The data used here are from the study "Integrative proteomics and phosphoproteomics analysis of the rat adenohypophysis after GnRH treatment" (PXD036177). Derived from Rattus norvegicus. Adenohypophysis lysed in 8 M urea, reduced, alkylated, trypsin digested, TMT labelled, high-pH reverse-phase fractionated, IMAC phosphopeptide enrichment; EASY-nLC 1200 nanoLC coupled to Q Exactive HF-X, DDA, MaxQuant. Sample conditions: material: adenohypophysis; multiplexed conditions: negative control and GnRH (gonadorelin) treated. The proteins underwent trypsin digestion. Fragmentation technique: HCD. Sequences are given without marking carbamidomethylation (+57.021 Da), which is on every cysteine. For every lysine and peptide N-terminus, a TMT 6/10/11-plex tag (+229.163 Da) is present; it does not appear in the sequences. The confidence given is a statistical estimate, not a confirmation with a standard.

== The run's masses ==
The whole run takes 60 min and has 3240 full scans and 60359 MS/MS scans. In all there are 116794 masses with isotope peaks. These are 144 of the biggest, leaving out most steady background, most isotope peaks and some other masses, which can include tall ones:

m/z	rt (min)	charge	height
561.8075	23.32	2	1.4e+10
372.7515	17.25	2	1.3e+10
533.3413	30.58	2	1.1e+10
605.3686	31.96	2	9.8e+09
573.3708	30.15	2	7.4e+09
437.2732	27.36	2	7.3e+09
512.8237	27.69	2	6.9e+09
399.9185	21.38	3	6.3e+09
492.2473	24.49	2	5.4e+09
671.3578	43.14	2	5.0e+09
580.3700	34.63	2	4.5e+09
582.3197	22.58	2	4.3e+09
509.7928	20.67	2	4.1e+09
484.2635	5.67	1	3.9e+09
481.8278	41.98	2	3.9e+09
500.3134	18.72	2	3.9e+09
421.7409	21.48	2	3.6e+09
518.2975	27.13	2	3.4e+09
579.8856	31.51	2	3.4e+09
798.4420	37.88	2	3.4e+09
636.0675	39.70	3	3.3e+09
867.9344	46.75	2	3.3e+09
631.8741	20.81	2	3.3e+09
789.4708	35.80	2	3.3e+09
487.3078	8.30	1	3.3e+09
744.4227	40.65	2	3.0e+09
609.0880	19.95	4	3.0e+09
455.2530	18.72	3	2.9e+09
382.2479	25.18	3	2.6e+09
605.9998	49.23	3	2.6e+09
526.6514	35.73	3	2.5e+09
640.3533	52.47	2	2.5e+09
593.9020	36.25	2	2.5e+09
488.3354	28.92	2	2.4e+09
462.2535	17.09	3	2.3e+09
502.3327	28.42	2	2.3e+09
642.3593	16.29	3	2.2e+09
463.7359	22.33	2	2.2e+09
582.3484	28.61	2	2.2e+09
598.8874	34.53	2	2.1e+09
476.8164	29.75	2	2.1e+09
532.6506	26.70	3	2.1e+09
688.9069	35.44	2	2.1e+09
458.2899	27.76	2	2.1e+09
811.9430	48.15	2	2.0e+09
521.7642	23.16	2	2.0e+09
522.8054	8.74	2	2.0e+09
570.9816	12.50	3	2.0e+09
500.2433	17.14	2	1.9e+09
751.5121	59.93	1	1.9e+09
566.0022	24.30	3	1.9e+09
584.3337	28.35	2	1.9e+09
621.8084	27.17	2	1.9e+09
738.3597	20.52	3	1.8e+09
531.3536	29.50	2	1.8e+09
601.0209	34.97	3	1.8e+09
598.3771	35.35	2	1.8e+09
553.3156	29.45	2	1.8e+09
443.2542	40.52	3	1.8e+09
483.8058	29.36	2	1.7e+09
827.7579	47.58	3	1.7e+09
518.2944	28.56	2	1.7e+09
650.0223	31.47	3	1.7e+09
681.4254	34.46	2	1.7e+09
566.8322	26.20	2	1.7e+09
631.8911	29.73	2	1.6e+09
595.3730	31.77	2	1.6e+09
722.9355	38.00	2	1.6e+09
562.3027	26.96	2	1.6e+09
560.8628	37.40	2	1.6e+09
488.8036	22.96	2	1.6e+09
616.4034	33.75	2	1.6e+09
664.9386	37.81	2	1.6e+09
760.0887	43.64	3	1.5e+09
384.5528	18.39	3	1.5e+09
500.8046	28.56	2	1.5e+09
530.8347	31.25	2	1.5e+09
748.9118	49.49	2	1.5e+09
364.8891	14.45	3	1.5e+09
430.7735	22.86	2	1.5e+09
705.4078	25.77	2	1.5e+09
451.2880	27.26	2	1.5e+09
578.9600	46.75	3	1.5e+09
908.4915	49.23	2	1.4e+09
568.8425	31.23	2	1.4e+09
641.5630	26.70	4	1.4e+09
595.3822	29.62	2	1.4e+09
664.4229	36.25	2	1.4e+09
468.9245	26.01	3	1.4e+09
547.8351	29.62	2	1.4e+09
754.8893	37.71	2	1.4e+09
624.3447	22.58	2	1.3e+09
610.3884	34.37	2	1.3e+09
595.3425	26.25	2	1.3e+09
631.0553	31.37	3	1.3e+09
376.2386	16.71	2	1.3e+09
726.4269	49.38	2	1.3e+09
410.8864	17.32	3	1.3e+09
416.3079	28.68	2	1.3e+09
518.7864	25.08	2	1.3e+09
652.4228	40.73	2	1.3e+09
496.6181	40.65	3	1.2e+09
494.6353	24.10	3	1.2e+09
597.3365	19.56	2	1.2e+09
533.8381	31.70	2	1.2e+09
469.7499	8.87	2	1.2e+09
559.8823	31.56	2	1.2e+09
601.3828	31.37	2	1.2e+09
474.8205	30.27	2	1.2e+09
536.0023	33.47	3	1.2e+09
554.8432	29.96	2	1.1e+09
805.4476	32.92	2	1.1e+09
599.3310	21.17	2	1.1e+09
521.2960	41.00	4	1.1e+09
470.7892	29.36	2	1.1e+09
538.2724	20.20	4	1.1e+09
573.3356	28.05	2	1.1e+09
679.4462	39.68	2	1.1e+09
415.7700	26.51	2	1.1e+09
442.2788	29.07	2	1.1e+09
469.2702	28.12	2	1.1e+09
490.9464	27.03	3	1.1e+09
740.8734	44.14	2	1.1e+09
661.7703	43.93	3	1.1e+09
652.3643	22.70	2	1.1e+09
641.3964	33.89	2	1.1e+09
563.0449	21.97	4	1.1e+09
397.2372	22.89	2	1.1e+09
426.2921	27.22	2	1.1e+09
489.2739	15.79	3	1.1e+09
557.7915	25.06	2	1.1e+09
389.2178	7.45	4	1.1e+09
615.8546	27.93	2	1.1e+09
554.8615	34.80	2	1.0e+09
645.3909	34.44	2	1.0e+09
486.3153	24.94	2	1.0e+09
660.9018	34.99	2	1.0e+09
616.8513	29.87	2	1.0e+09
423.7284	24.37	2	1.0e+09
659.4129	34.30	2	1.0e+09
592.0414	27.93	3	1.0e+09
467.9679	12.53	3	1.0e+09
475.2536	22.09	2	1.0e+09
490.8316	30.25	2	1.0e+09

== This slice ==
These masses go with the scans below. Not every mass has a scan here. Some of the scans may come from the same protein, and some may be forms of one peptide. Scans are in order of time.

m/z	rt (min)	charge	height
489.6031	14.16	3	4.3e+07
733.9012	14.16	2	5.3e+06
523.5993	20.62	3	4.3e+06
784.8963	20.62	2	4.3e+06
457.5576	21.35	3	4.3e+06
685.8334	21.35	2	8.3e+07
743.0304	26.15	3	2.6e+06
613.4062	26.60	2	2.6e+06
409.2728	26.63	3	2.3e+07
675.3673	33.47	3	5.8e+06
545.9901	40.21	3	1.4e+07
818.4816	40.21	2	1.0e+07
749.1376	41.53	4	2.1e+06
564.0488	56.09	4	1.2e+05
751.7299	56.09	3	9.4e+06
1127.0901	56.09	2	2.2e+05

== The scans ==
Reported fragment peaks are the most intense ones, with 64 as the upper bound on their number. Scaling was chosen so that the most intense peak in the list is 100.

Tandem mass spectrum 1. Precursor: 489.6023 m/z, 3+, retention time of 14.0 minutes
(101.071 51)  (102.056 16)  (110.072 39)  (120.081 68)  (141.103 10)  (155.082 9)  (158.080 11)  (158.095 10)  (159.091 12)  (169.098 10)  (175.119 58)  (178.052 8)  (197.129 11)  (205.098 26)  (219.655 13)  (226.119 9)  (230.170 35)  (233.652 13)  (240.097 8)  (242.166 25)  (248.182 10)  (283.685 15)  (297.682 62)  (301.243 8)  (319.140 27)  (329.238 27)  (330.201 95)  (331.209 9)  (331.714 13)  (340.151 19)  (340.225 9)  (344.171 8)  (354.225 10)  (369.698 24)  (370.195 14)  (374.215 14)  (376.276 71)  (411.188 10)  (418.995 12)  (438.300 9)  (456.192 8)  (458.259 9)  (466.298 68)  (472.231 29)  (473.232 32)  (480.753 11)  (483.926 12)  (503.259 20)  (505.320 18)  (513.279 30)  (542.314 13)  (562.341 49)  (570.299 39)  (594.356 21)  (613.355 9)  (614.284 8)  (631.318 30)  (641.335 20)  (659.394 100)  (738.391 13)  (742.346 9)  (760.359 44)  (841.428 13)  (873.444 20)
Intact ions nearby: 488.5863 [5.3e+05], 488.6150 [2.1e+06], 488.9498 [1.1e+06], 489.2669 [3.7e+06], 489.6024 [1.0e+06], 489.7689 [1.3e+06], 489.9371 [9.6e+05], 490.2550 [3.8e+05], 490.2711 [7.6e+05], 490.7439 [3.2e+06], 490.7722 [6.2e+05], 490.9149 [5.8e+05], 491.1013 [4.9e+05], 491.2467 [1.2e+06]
Rank 1: VHQLEQEQAR
Confidence: 0.99
Fragment assignments:
101.07 → imm(Q)
102.06 → imm(E)
110.07 → imm(H)
158.10 → y1-NH3
175.12 → y1
230.17 → cleaved tag
233.65 → b2^2
297.68 → b3^2
301.24 → a1
329.24 → b1
354.23 → b4^2
374.22 → y3
438.30 → a2
466.30 → b2
483.93 → parent-NH3^3
503.26 → y4
594.36 → b3
614.28 → y5-NH3
631.32 → y5
742.35 → y6-H2O
760.36 → y6
873.44 → y7

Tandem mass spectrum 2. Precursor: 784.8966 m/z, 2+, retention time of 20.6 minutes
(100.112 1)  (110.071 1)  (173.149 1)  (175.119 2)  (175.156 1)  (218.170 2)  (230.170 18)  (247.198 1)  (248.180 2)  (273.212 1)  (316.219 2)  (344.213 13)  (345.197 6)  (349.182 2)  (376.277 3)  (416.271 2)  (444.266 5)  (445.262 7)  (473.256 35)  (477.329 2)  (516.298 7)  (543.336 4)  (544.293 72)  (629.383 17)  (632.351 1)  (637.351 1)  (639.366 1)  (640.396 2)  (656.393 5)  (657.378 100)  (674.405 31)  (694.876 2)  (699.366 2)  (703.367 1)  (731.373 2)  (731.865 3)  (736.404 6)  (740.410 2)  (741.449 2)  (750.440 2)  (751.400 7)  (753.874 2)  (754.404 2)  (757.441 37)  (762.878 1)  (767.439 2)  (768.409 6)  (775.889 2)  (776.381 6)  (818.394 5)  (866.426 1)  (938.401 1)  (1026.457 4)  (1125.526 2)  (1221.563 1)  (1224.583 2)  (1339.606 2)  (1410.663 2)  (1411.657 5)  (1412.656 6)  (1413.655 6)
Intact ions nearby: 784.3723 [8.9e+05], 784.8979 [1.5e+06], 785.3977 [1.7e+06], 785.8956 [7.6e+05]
Rank 1: DVVCDNCTK
Confidence: 0.90
Fragment assignments:
230.17 → cleaved tag
345.20 → b1
376.28 → y1
416.27 → a2
444.27 → b2
477.33 → y2
543.34 → b3
637.35 → y3
703.37 → b4
751.40 → y4
775.89 → parent-H2O^2
776.38 → parent-NH3^2
818.39 → b5
866.43 → y5
1026.46 → y6
1125.53 → y7

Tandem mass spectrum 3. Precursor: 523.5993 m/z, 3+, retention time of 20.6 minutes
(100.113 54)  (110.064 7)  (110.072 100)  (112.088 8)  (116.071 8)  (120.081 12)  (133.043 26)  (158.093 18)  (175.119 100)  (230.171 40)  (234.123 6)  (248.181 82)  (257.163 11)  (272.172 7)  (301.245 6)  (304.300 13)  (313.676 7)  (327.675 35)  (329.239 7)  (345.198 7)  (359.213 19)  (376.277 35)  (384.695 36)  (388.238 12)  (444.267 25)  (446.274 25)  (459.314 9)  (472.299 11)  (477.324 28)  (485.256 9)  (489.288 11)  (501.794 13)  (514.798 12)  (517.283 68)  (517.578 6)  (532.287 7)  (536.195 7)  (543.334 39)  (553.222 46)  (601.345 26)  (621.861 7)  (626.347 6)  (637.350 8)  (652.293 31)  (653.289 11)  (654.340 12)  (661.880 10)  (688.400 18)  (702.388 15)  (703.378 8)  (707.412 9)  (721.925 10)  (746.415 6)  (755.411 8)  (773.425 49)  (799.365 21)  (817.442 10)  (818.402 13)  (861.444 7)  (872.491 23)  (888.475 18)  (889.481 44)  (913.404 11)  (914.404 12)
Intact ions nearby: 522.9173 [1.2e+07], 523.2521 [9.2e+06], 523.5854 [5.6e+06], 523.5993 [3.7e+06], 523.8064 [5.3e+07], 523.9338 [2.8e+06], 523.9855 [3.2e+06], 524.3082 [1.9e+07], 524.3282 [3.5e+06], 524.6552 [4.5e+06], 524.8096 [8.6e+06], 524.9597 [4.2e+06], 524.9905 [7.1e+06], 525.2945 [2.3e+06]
The same neutral mass as scan 2, in a different charge state and at about the same time. The peaks in common include scan 2's b1, b2, b3, b5, y1, y2 and y3.
Rank 1: DVVCDNCTK
Confidence: 0.90
Fragment assignments:
133.04 → imm(C(cam))
230.17 → cleaved tag
345.20 → b1
376.28 → y1
444.27 → b2
459.31 → y2-H2O
477.32 → y2
543.33 → b3
637.35 → y3
818.40 → b5

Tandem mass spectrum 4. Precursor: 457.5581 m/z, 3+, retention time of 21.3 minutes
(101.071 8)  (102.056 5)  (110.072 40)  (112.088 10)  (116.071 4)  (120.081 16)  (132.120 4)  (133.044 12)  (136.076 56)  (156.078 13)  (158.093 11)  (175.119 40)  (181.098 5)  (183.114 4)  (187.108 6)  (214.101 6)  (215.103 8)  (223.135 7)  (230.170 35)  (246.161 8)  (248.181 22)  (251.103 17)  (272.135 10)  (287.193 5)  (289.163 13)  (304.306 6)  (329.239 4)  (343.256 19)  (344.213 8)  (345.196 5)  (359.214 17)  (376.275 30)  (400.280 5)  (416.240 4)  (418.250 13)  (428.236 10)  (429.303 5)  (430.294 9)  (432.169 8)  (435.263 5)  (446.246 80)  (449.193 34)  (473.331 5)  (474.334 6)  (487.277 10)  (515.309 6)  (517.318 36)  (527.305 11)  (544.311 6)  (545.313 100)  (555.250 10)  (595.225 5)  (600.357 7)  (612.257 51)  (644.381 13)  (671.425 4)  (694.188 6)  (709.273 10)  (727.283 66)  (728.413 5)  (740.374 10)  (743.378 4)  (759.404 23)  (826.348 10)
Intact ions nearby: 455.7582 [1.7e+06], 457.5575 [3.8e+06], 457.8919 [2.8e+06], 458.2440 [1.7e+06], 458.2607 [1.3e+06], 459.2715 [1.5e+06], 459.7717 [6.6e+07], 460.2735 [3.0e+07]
Rank 1: ESVVDYCNR
Confidence: 0.99
Fragment assignments:
102.06 → imm(E)
112.09 → imm(R-NH3)
133.04 → imm(C(cam))
136.08 → imm(Y)
158.09 → y1-NH3
175.12 → y1
187.11 → int. SV
215.10 → int. VD
230.17 → cleaved tag
272.14 → y2-NH3
289.16 → y2
359.21 → b1
418.25 → a2
428.24 → b2-H2O
432.17 → y3-NH3
446.25 → b2
449.19 → y3
517.32 → a3
527.31 → b3-H2O
545.31 → b3
595.23 → y4-NH3
612.26 → y4
644.38 → b4
709.27 → y5-H2O
727.28 → y5
759.40 → b5
826.35 → y6

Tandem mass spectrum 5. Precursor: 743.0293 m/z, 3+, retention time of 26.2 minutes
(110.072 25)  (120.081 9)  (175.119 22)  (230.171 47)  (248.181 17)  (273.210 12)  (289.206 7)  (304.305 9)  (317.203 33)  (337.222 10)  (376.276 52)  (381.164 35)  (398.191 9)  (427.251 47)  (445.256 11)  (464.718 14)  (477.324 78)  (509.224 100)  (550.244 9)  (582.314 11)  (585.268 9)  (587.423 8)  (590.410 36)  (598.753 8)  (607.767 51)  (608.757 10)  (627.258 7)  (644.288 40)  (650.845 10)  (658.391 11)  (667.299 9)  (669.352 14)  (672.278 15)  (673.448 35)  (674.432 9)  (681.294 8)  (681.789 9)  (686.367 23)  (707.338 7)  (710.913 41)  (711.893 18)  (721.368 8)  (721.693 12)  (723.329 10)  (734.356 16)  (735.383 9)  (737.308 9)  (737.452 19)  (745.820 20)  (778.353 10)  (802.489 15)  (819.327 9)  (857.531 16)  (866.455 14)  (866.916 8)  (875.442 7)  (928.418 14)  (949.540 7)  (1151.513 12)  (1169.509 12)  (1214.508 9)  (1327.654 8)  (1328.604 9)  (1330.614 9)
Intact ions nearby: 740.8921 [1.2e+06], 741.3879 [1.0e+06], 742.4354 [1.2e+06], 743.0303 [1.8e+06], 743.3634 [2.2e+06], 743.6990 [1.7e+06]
Rank 1: SQHSSGN(deam)GNDFEM(ox)ITK
Confidence: 0.95
Fragment assignments:
110.07 → imm(H)
120.08 → imm(F)
230.17 → cleaved tag
289.21 → a1
317.20 → b1
376.28 → y1
427.25 → b2-H2O
445.26 → b2
464.72 → b7^2
477.32 → y2
550.24 → b9^2
582.31 → b3
590.41 → y3
598.75 → b10-H2O^2
607.77 → b10^2
669.35 → b4
673.45 → y4-CH4SO
681.29 → b11^2
721.69 → parent-CH4SO^3
737.31 → b12-NH3^2
737.45 → y4
745.82 → b12^2
802.49 → y5-CH4SO
819.33 → b13^2
928.42 → b7
1214.51 → b10

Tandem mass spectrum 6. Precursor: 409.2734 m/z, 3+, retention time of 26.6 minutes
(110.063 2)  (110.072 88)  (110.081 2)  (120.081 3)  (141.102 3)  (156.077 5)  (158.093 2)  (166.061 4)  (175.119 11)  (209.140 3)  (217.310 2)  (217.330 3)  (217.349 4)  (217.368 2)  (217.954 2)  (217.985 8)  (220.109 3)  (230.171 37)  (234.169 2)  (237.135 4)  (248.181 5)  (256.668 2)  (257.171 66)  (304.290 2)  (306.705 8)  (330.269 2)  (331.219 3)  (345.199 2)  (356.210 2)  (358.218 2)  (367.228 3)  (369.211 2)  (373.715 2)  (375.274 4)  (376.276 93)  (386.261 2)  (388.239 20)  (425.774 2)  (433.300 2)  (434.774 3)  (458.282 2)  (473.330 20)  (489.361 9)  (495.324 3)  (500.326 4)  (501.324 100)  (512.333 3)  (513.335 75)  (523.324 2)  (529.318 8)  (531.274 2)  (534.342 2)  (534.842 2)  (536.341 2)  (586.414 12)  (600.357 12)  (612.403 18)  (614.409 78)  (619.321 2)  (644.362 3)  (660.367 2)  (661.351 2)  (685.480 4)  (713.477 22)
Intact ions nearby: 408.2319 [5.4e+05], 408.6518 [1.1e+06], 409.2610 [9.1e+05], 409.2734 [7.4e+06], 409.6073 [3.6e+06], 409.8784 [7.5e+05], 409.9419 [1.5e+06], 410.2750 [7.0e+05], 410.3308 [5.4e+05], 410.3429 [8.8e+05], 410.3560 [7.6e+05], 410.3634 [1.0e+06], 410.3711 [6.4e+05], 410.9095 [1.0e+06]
Rank 1: TGLIVHK
Confidence: 0.98
Fragment assignments:
110.07 → imm(H)
209.14 → int. VH-CO
230.17 → cleaved tag
237.14 → int. VH
257.17 → y2^2
306.71 → y3^2
331.22 → b1
376.28 → y1
388.24 → b2
425.77 → b6^2
473.33 → a3
495.32 → y2-H2O
501.32 → b3
513.34 → y2
586.41 → a4
612.40 → y3
614.41 → b4
685.48 → a5
713.48 → b5

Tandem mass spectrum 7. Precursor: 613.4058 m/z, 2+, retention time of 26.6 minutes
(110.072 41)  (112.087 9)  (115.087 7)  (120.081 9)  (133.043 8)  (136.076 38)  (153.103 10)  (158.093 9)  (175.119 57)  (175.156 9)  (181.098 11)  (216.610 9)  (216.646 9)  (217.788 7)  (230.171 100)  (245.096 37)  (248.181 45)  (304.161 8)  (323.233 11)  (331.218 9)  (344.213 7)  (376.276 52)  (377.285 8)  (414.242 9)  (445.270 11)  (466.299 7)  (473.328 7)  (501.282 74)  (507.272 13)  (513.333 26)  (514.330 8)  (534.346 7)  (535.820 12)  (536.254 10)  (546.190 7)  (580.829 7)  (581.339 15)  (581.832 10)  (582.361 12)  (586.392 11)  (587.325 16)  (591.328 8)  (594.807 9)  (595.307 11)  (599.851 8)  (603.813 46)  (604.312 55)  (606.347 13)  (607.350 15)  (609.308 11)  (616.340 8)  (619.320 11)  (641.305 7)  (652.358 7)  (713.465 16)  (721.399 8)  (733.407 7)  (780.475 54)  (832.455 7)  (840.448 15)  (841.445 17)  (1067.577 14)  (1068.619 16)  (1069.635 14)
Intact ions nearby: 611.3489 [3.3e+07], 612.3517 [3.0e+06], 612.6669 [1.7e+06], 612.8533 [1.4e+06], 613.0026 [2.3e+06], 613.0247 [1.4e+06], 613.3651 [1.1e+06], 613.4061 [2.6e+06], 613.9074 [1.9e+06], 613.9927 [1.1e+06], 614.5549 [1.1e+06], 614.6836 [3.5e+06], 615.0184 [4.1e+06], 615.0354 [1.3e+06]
The same neutral mass as scan 6, in a different charge state and at about the same time. The peaks in common include that scan's b1, b5, y1 and y2.
Rank 1: TGLIVHK
Confidence: 0.85
Fragment assignments:
110.07 → imm(H)
230.17 → cleaved tag
331.22 → b1
376.28 → y1
473.33 → a3
513.33 → y2
713.47 → b5

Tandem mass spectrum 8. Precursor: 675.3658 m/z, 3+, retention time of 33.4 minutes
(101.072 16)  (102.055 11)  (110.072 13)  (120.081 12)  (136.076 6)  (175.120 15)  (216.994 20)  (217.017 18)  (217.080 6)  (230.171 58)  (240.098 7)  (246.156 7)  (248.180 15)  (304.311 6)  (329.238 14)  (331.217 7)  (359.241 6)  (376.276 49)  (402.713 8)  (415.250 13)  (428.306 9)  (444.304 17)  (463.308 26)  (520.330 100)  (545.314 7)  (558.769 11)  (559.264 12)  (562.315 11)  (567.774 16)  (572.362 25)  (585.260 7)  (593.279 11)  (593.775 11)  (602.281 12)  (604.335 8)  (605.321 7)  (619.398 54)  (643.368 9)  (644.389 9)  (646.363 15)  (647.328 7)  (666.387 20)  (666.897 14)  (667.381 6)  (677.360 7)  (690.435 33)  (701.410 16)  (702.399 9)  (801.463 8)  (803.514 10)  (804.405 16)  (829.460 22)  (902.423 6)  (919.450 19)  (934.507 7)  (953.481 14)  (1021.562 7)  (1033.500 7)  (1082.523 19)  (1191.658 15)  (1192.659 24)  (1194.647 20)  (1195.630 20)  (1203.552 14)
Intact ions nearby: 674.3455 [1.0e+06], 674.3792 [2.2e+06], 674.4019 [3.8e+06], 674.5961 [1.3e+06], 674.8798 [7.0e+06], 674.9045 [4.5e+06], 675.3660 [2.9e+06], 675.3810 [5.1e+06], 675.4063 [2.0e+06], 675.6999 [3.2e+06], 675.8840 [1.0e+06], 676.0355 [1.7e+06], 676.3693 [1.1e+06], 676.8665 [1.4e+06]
Rank 1: ANFNQDNTSLAVGSK
Confidence: 0.99
Fragment assignments:
101.07 → imm(Q)
120.08 → imm(F)
230.17 → cleaved tag
376.28 → y1
415.25 → b2
463.31 → y2
520.33 → y3
562.32 → b3
619.40 → y4
690.44 → y5
803.51 → y6
902.42 → b6-NH3
919.45 → b6
1033.50 → b7
1203.55 → b9-H2O

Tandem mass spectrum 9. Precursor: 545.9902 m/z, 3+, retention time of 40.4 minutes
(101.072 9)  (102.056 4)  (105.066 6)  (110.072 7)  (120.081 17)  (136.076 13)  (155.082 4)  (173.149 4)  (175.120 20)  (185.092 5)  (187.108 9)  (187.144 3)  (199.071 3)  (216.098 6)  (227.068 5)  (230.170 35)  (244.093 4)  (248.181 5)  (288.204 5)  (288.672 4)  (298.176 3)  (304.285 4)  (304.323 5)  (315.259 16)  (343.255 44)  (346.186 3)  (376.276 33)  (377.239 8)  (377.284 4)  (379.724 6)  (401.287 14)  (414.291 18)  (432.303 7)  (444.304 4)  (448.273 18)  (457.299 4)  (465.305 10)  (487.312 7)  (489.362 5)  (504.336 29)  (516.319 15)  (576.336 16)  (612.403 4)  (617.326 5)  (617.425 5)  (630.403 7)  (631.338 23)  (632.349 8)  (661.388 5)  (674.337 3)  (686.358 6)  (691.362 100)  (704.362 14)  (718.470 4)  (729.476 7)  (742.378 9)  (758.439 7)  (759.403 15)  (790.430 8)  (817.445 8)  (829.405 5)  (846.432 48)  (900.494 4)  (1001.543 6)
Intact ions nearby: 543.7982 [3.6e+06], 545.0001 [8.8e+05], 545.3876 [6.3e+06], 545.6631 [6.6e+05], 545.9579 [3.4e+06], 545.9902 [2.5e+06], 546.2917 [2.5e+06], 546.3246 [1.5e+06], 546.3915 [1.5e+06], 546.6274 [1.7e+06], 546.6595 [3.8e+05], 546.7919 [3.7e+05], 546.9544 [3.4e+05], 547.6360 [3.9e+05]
Rank 1: NICSLTTIQK
Confidence: 0.95
Fragment assignments:
101.07 → imm(Q)
230.17 → cleaved tag
376.28 → y1
457.30 → b2
487.31 → y2-NH3
504.34 → y2
617.33 → b3
617.43 → y3
686.36 → b4-H2O
704.36 → b4
718.47 → y4
817.45 → b5
900.49 → b6-H2O
1001.54 → b7-H2O

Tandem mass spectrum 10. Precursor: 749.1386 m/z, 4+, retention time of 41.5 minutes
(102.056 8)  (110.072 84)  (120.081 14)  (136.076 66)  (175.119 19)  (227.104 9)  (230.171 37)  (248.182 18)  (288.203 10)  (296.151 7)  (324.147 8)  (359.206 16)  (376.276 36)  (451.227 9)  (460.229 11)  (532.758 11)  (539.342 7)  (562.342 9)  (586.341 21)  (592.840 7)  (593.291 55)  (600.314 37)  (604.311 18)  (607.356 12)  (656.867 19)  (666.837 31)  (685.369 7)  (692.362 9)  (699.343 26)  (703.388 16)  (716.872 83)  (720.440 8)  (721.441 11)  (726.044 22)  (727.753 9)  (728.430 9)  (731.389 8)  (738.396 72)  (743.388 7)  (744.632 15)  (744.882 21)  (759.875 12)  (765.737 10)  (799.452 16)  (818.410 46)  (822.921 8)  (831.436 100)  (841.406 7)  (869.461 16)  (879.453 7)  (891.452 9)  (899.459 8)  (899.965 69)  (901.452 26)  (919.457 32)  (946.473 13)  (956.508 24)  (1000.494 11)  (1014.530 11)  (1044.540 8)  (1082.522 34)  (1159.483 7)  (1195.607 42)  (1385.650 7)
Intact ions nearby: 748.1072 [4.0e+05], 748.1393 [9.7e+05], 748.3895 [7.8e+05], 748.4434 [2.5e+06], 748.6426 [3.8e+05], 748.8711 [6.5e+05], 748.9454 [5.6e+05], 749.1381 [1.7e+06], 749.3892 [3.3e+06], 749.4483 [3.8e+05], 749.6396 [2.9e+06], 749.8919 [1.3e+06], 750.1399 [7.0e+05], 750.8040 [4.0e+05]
Rank 1: ASESVDTYLHWYQQKPNESPR
Confidence: 0.99
Fragment assignments:
102.06 → imm(E)
110.07 → imm(H)
136.08 → imm(Y)
175.12 → y1
230.17 → cleaved tag
296.15 → int. HW-CO
324.15 → int. HW
359.21 → y3
592.84 → y8^2
600.31 → y12^3
604.31 → b4
656.87 → y9^2
666.84 → b10^2
685.37 → b5-H2O
692.36 → y14^3
699.34 → y6
703.39 → b5
726.04 → y15^3
738.40 → y10^2
744.63 → parent-H2O^4
744.88 → parent-NH3^4
759.88 → b11^2
765.74 → b15^3
818.41 → b6
822.92 → y11-NH3^2
831.44 → y11^2
841.41 → b12^2
891.45 → y12-NH3^2
899.97 → y12^2
901.45 → b7-H2O
919.46 → b7
956.51 → y13^2
1082.52 → b8
1195.61 → b9

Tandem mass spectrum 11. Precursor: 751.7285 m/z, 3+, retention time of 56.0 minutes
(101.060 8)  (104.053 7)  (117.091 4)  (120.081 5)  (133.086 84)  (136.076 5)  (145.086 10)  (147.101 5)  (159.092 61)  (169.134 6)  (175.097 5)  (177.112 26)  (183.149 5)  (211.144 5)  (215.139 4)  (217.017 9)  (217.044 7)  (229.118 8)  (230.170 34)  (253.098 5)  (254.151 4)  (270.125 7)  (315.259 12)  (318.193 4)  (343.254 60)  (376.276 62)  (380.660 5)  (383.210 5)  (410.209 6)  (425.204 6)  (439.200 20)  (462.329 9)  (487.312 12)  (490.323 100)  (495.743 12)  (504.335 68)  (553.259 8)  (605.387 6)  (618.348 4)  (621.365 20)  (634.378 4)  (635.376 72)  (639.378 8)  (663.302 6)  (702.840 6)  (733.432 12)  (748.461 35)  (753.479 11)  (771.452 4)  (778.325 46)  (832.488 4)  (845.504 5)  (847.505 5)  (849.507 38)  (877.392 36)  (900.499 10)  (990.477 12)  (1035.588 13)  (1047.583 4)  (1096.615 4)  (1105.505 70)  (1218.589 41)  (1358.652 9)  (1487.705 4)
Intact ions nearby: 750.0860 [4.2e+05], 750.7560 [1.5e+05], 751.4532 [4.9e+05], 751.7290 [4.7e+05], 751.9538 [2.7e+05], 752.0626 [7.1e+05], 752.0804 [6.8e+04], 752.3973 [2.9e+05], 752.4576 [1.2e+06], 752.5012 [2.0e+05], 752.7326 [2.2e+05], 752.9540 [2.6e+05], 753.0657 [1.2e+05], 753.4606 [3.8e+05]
Rank 1: DCGTDVLDLWTLMQK
Confidence: 0.99
Fragment assignments:
104.05 → imm(M)
159.09 → imm(W)
215.14 → int. TL
229.12 → int. LD
230.17 → cleaved tag
318.19 → y3^2
376.28 → y1
487.31 → y2-NH3
504.34 → y2
618.35 → y3-NH3
635.38 → y3
663.30 → b4
748.46 → y4
778.33 → b5
832.49 → y5-NH3
849.51 → y5
877.39 → b6
990.48 → b7
1035.59 → y6
1105.51 → b8
1218.59 → b9
1487.71 → b11-H2O

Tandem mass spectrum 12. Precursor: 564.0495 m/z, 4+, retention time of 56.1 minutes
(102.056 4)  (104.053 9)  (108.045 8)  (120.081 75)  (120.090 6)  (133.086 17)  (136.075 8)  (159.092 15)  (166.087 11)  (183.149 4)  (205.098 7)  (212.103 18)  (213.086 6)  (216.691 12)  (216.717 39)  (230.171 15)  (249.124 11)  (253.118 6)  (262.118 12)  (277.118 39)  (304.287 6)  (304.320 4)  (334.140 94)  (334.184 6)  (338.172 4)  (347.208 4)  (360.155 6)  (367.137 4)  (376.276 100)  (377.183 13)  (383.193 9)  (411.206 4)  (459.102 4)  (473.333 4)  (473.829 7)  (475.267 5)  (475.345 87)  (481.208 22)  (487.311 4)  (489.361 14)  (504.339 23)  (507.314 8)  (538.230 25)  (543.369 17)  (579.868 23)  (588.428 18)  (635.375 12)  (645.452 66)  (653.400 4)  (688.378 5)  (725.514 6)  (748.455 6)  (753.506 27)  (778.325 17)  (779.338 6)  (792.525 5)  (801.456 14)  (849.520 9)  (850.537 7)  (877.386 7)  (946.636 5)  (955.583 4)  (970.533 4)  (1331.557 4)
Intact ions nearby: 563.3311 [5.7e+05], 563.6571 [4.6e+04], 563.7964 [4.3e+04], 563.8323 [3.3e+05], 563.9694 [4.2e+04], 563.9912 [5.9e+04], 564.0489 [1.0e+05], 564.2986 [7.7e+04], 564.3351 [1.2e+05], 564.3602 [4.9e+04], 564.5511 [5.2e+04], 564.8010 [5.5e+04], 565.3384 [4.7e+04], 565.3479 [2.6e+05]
The same neutral mass as scan 11, at another charge and at about the same time. Shared peaks include that scan's b5, b6, y1, y2, y3, y4 and y5.
Rank 1: DCGTDVLDLWTLMQK
Confidence: 0.99
Fragment assignments:
104.05 → imm(M)
159.09 → imm(W)
230.17 → cleaved tag
376.28 → y1
487.31 → y2-NH3
504.34 → y2
635.38 → y3
748.46 → y4
778.33 → b5
849.52 → y5
877.39 → b6

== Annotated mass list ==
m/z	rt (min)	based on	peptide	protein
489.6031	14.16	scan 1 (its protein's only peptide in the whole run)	VHQLEQEQAR	Bsdc1 (rests on one peptide)
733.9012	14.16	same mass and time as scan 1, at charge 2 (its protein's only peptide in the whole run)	VHQLEQEQAR	Bsdc1 (rests on one peptide)
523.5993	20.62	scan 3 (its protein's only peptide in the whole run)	DVVCDNCTK	Usp30 (rests on one peptide)
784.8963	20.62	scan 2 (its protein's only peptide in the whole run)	DVVCDNCTK	Usp30 (rests on one peptide)
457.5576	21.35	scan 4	ESVVDYCNR	Sec62
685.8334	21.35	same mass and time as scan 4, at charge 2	ESVVDYCNR	Sec62
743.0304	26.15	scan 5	SQHSSGN(deam)GNDFEM(ox)ITK	Sec62
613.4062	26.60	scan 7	TGLIVHK	Hoga1
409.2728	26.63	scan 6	TGLIVHK	Hoga1
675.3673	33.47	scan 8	ANFNQDNTSLAVGSK	Wipi2
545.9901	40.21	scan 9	NICSLTTIQK	Wipi2
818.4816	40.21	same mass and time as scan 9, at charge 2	NICSLTTIQK	Wipi2
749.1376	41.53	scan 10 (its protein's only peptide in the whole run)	ASESVDTYLHWYQQKPNESPR	Ig-like domain-containing protein (A0A8I6AHF2) (rests on one peptide)
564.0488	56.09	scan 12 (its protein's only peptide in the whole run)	DCGTDVLDLWTLMQK	Iah1 (rests on one peptide)
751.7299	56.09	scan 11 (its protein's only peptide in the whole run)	DCGTDVLDLWTLMQK	Iah1 (rests on one peptide)
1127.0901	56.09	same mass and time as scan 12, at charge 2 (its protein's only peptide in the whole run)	DCGTDVLDLWTLMQK	Iah1 (rests on one peptide)

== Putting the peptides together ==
- Scans 4 and 5: 2 peptides of Translocation protein SEC62 (Sec62, Q7TP42). These scans cover residues 283-291 and 560-575 of its 605 residues.
- Scans 8 and 9: 2 peptides of WD repeat domain phosphoinositide-interacting protein 2 (Wipi2, Q6AY57). These scans cover residues 18-32 and 314-323 of its 445 residues.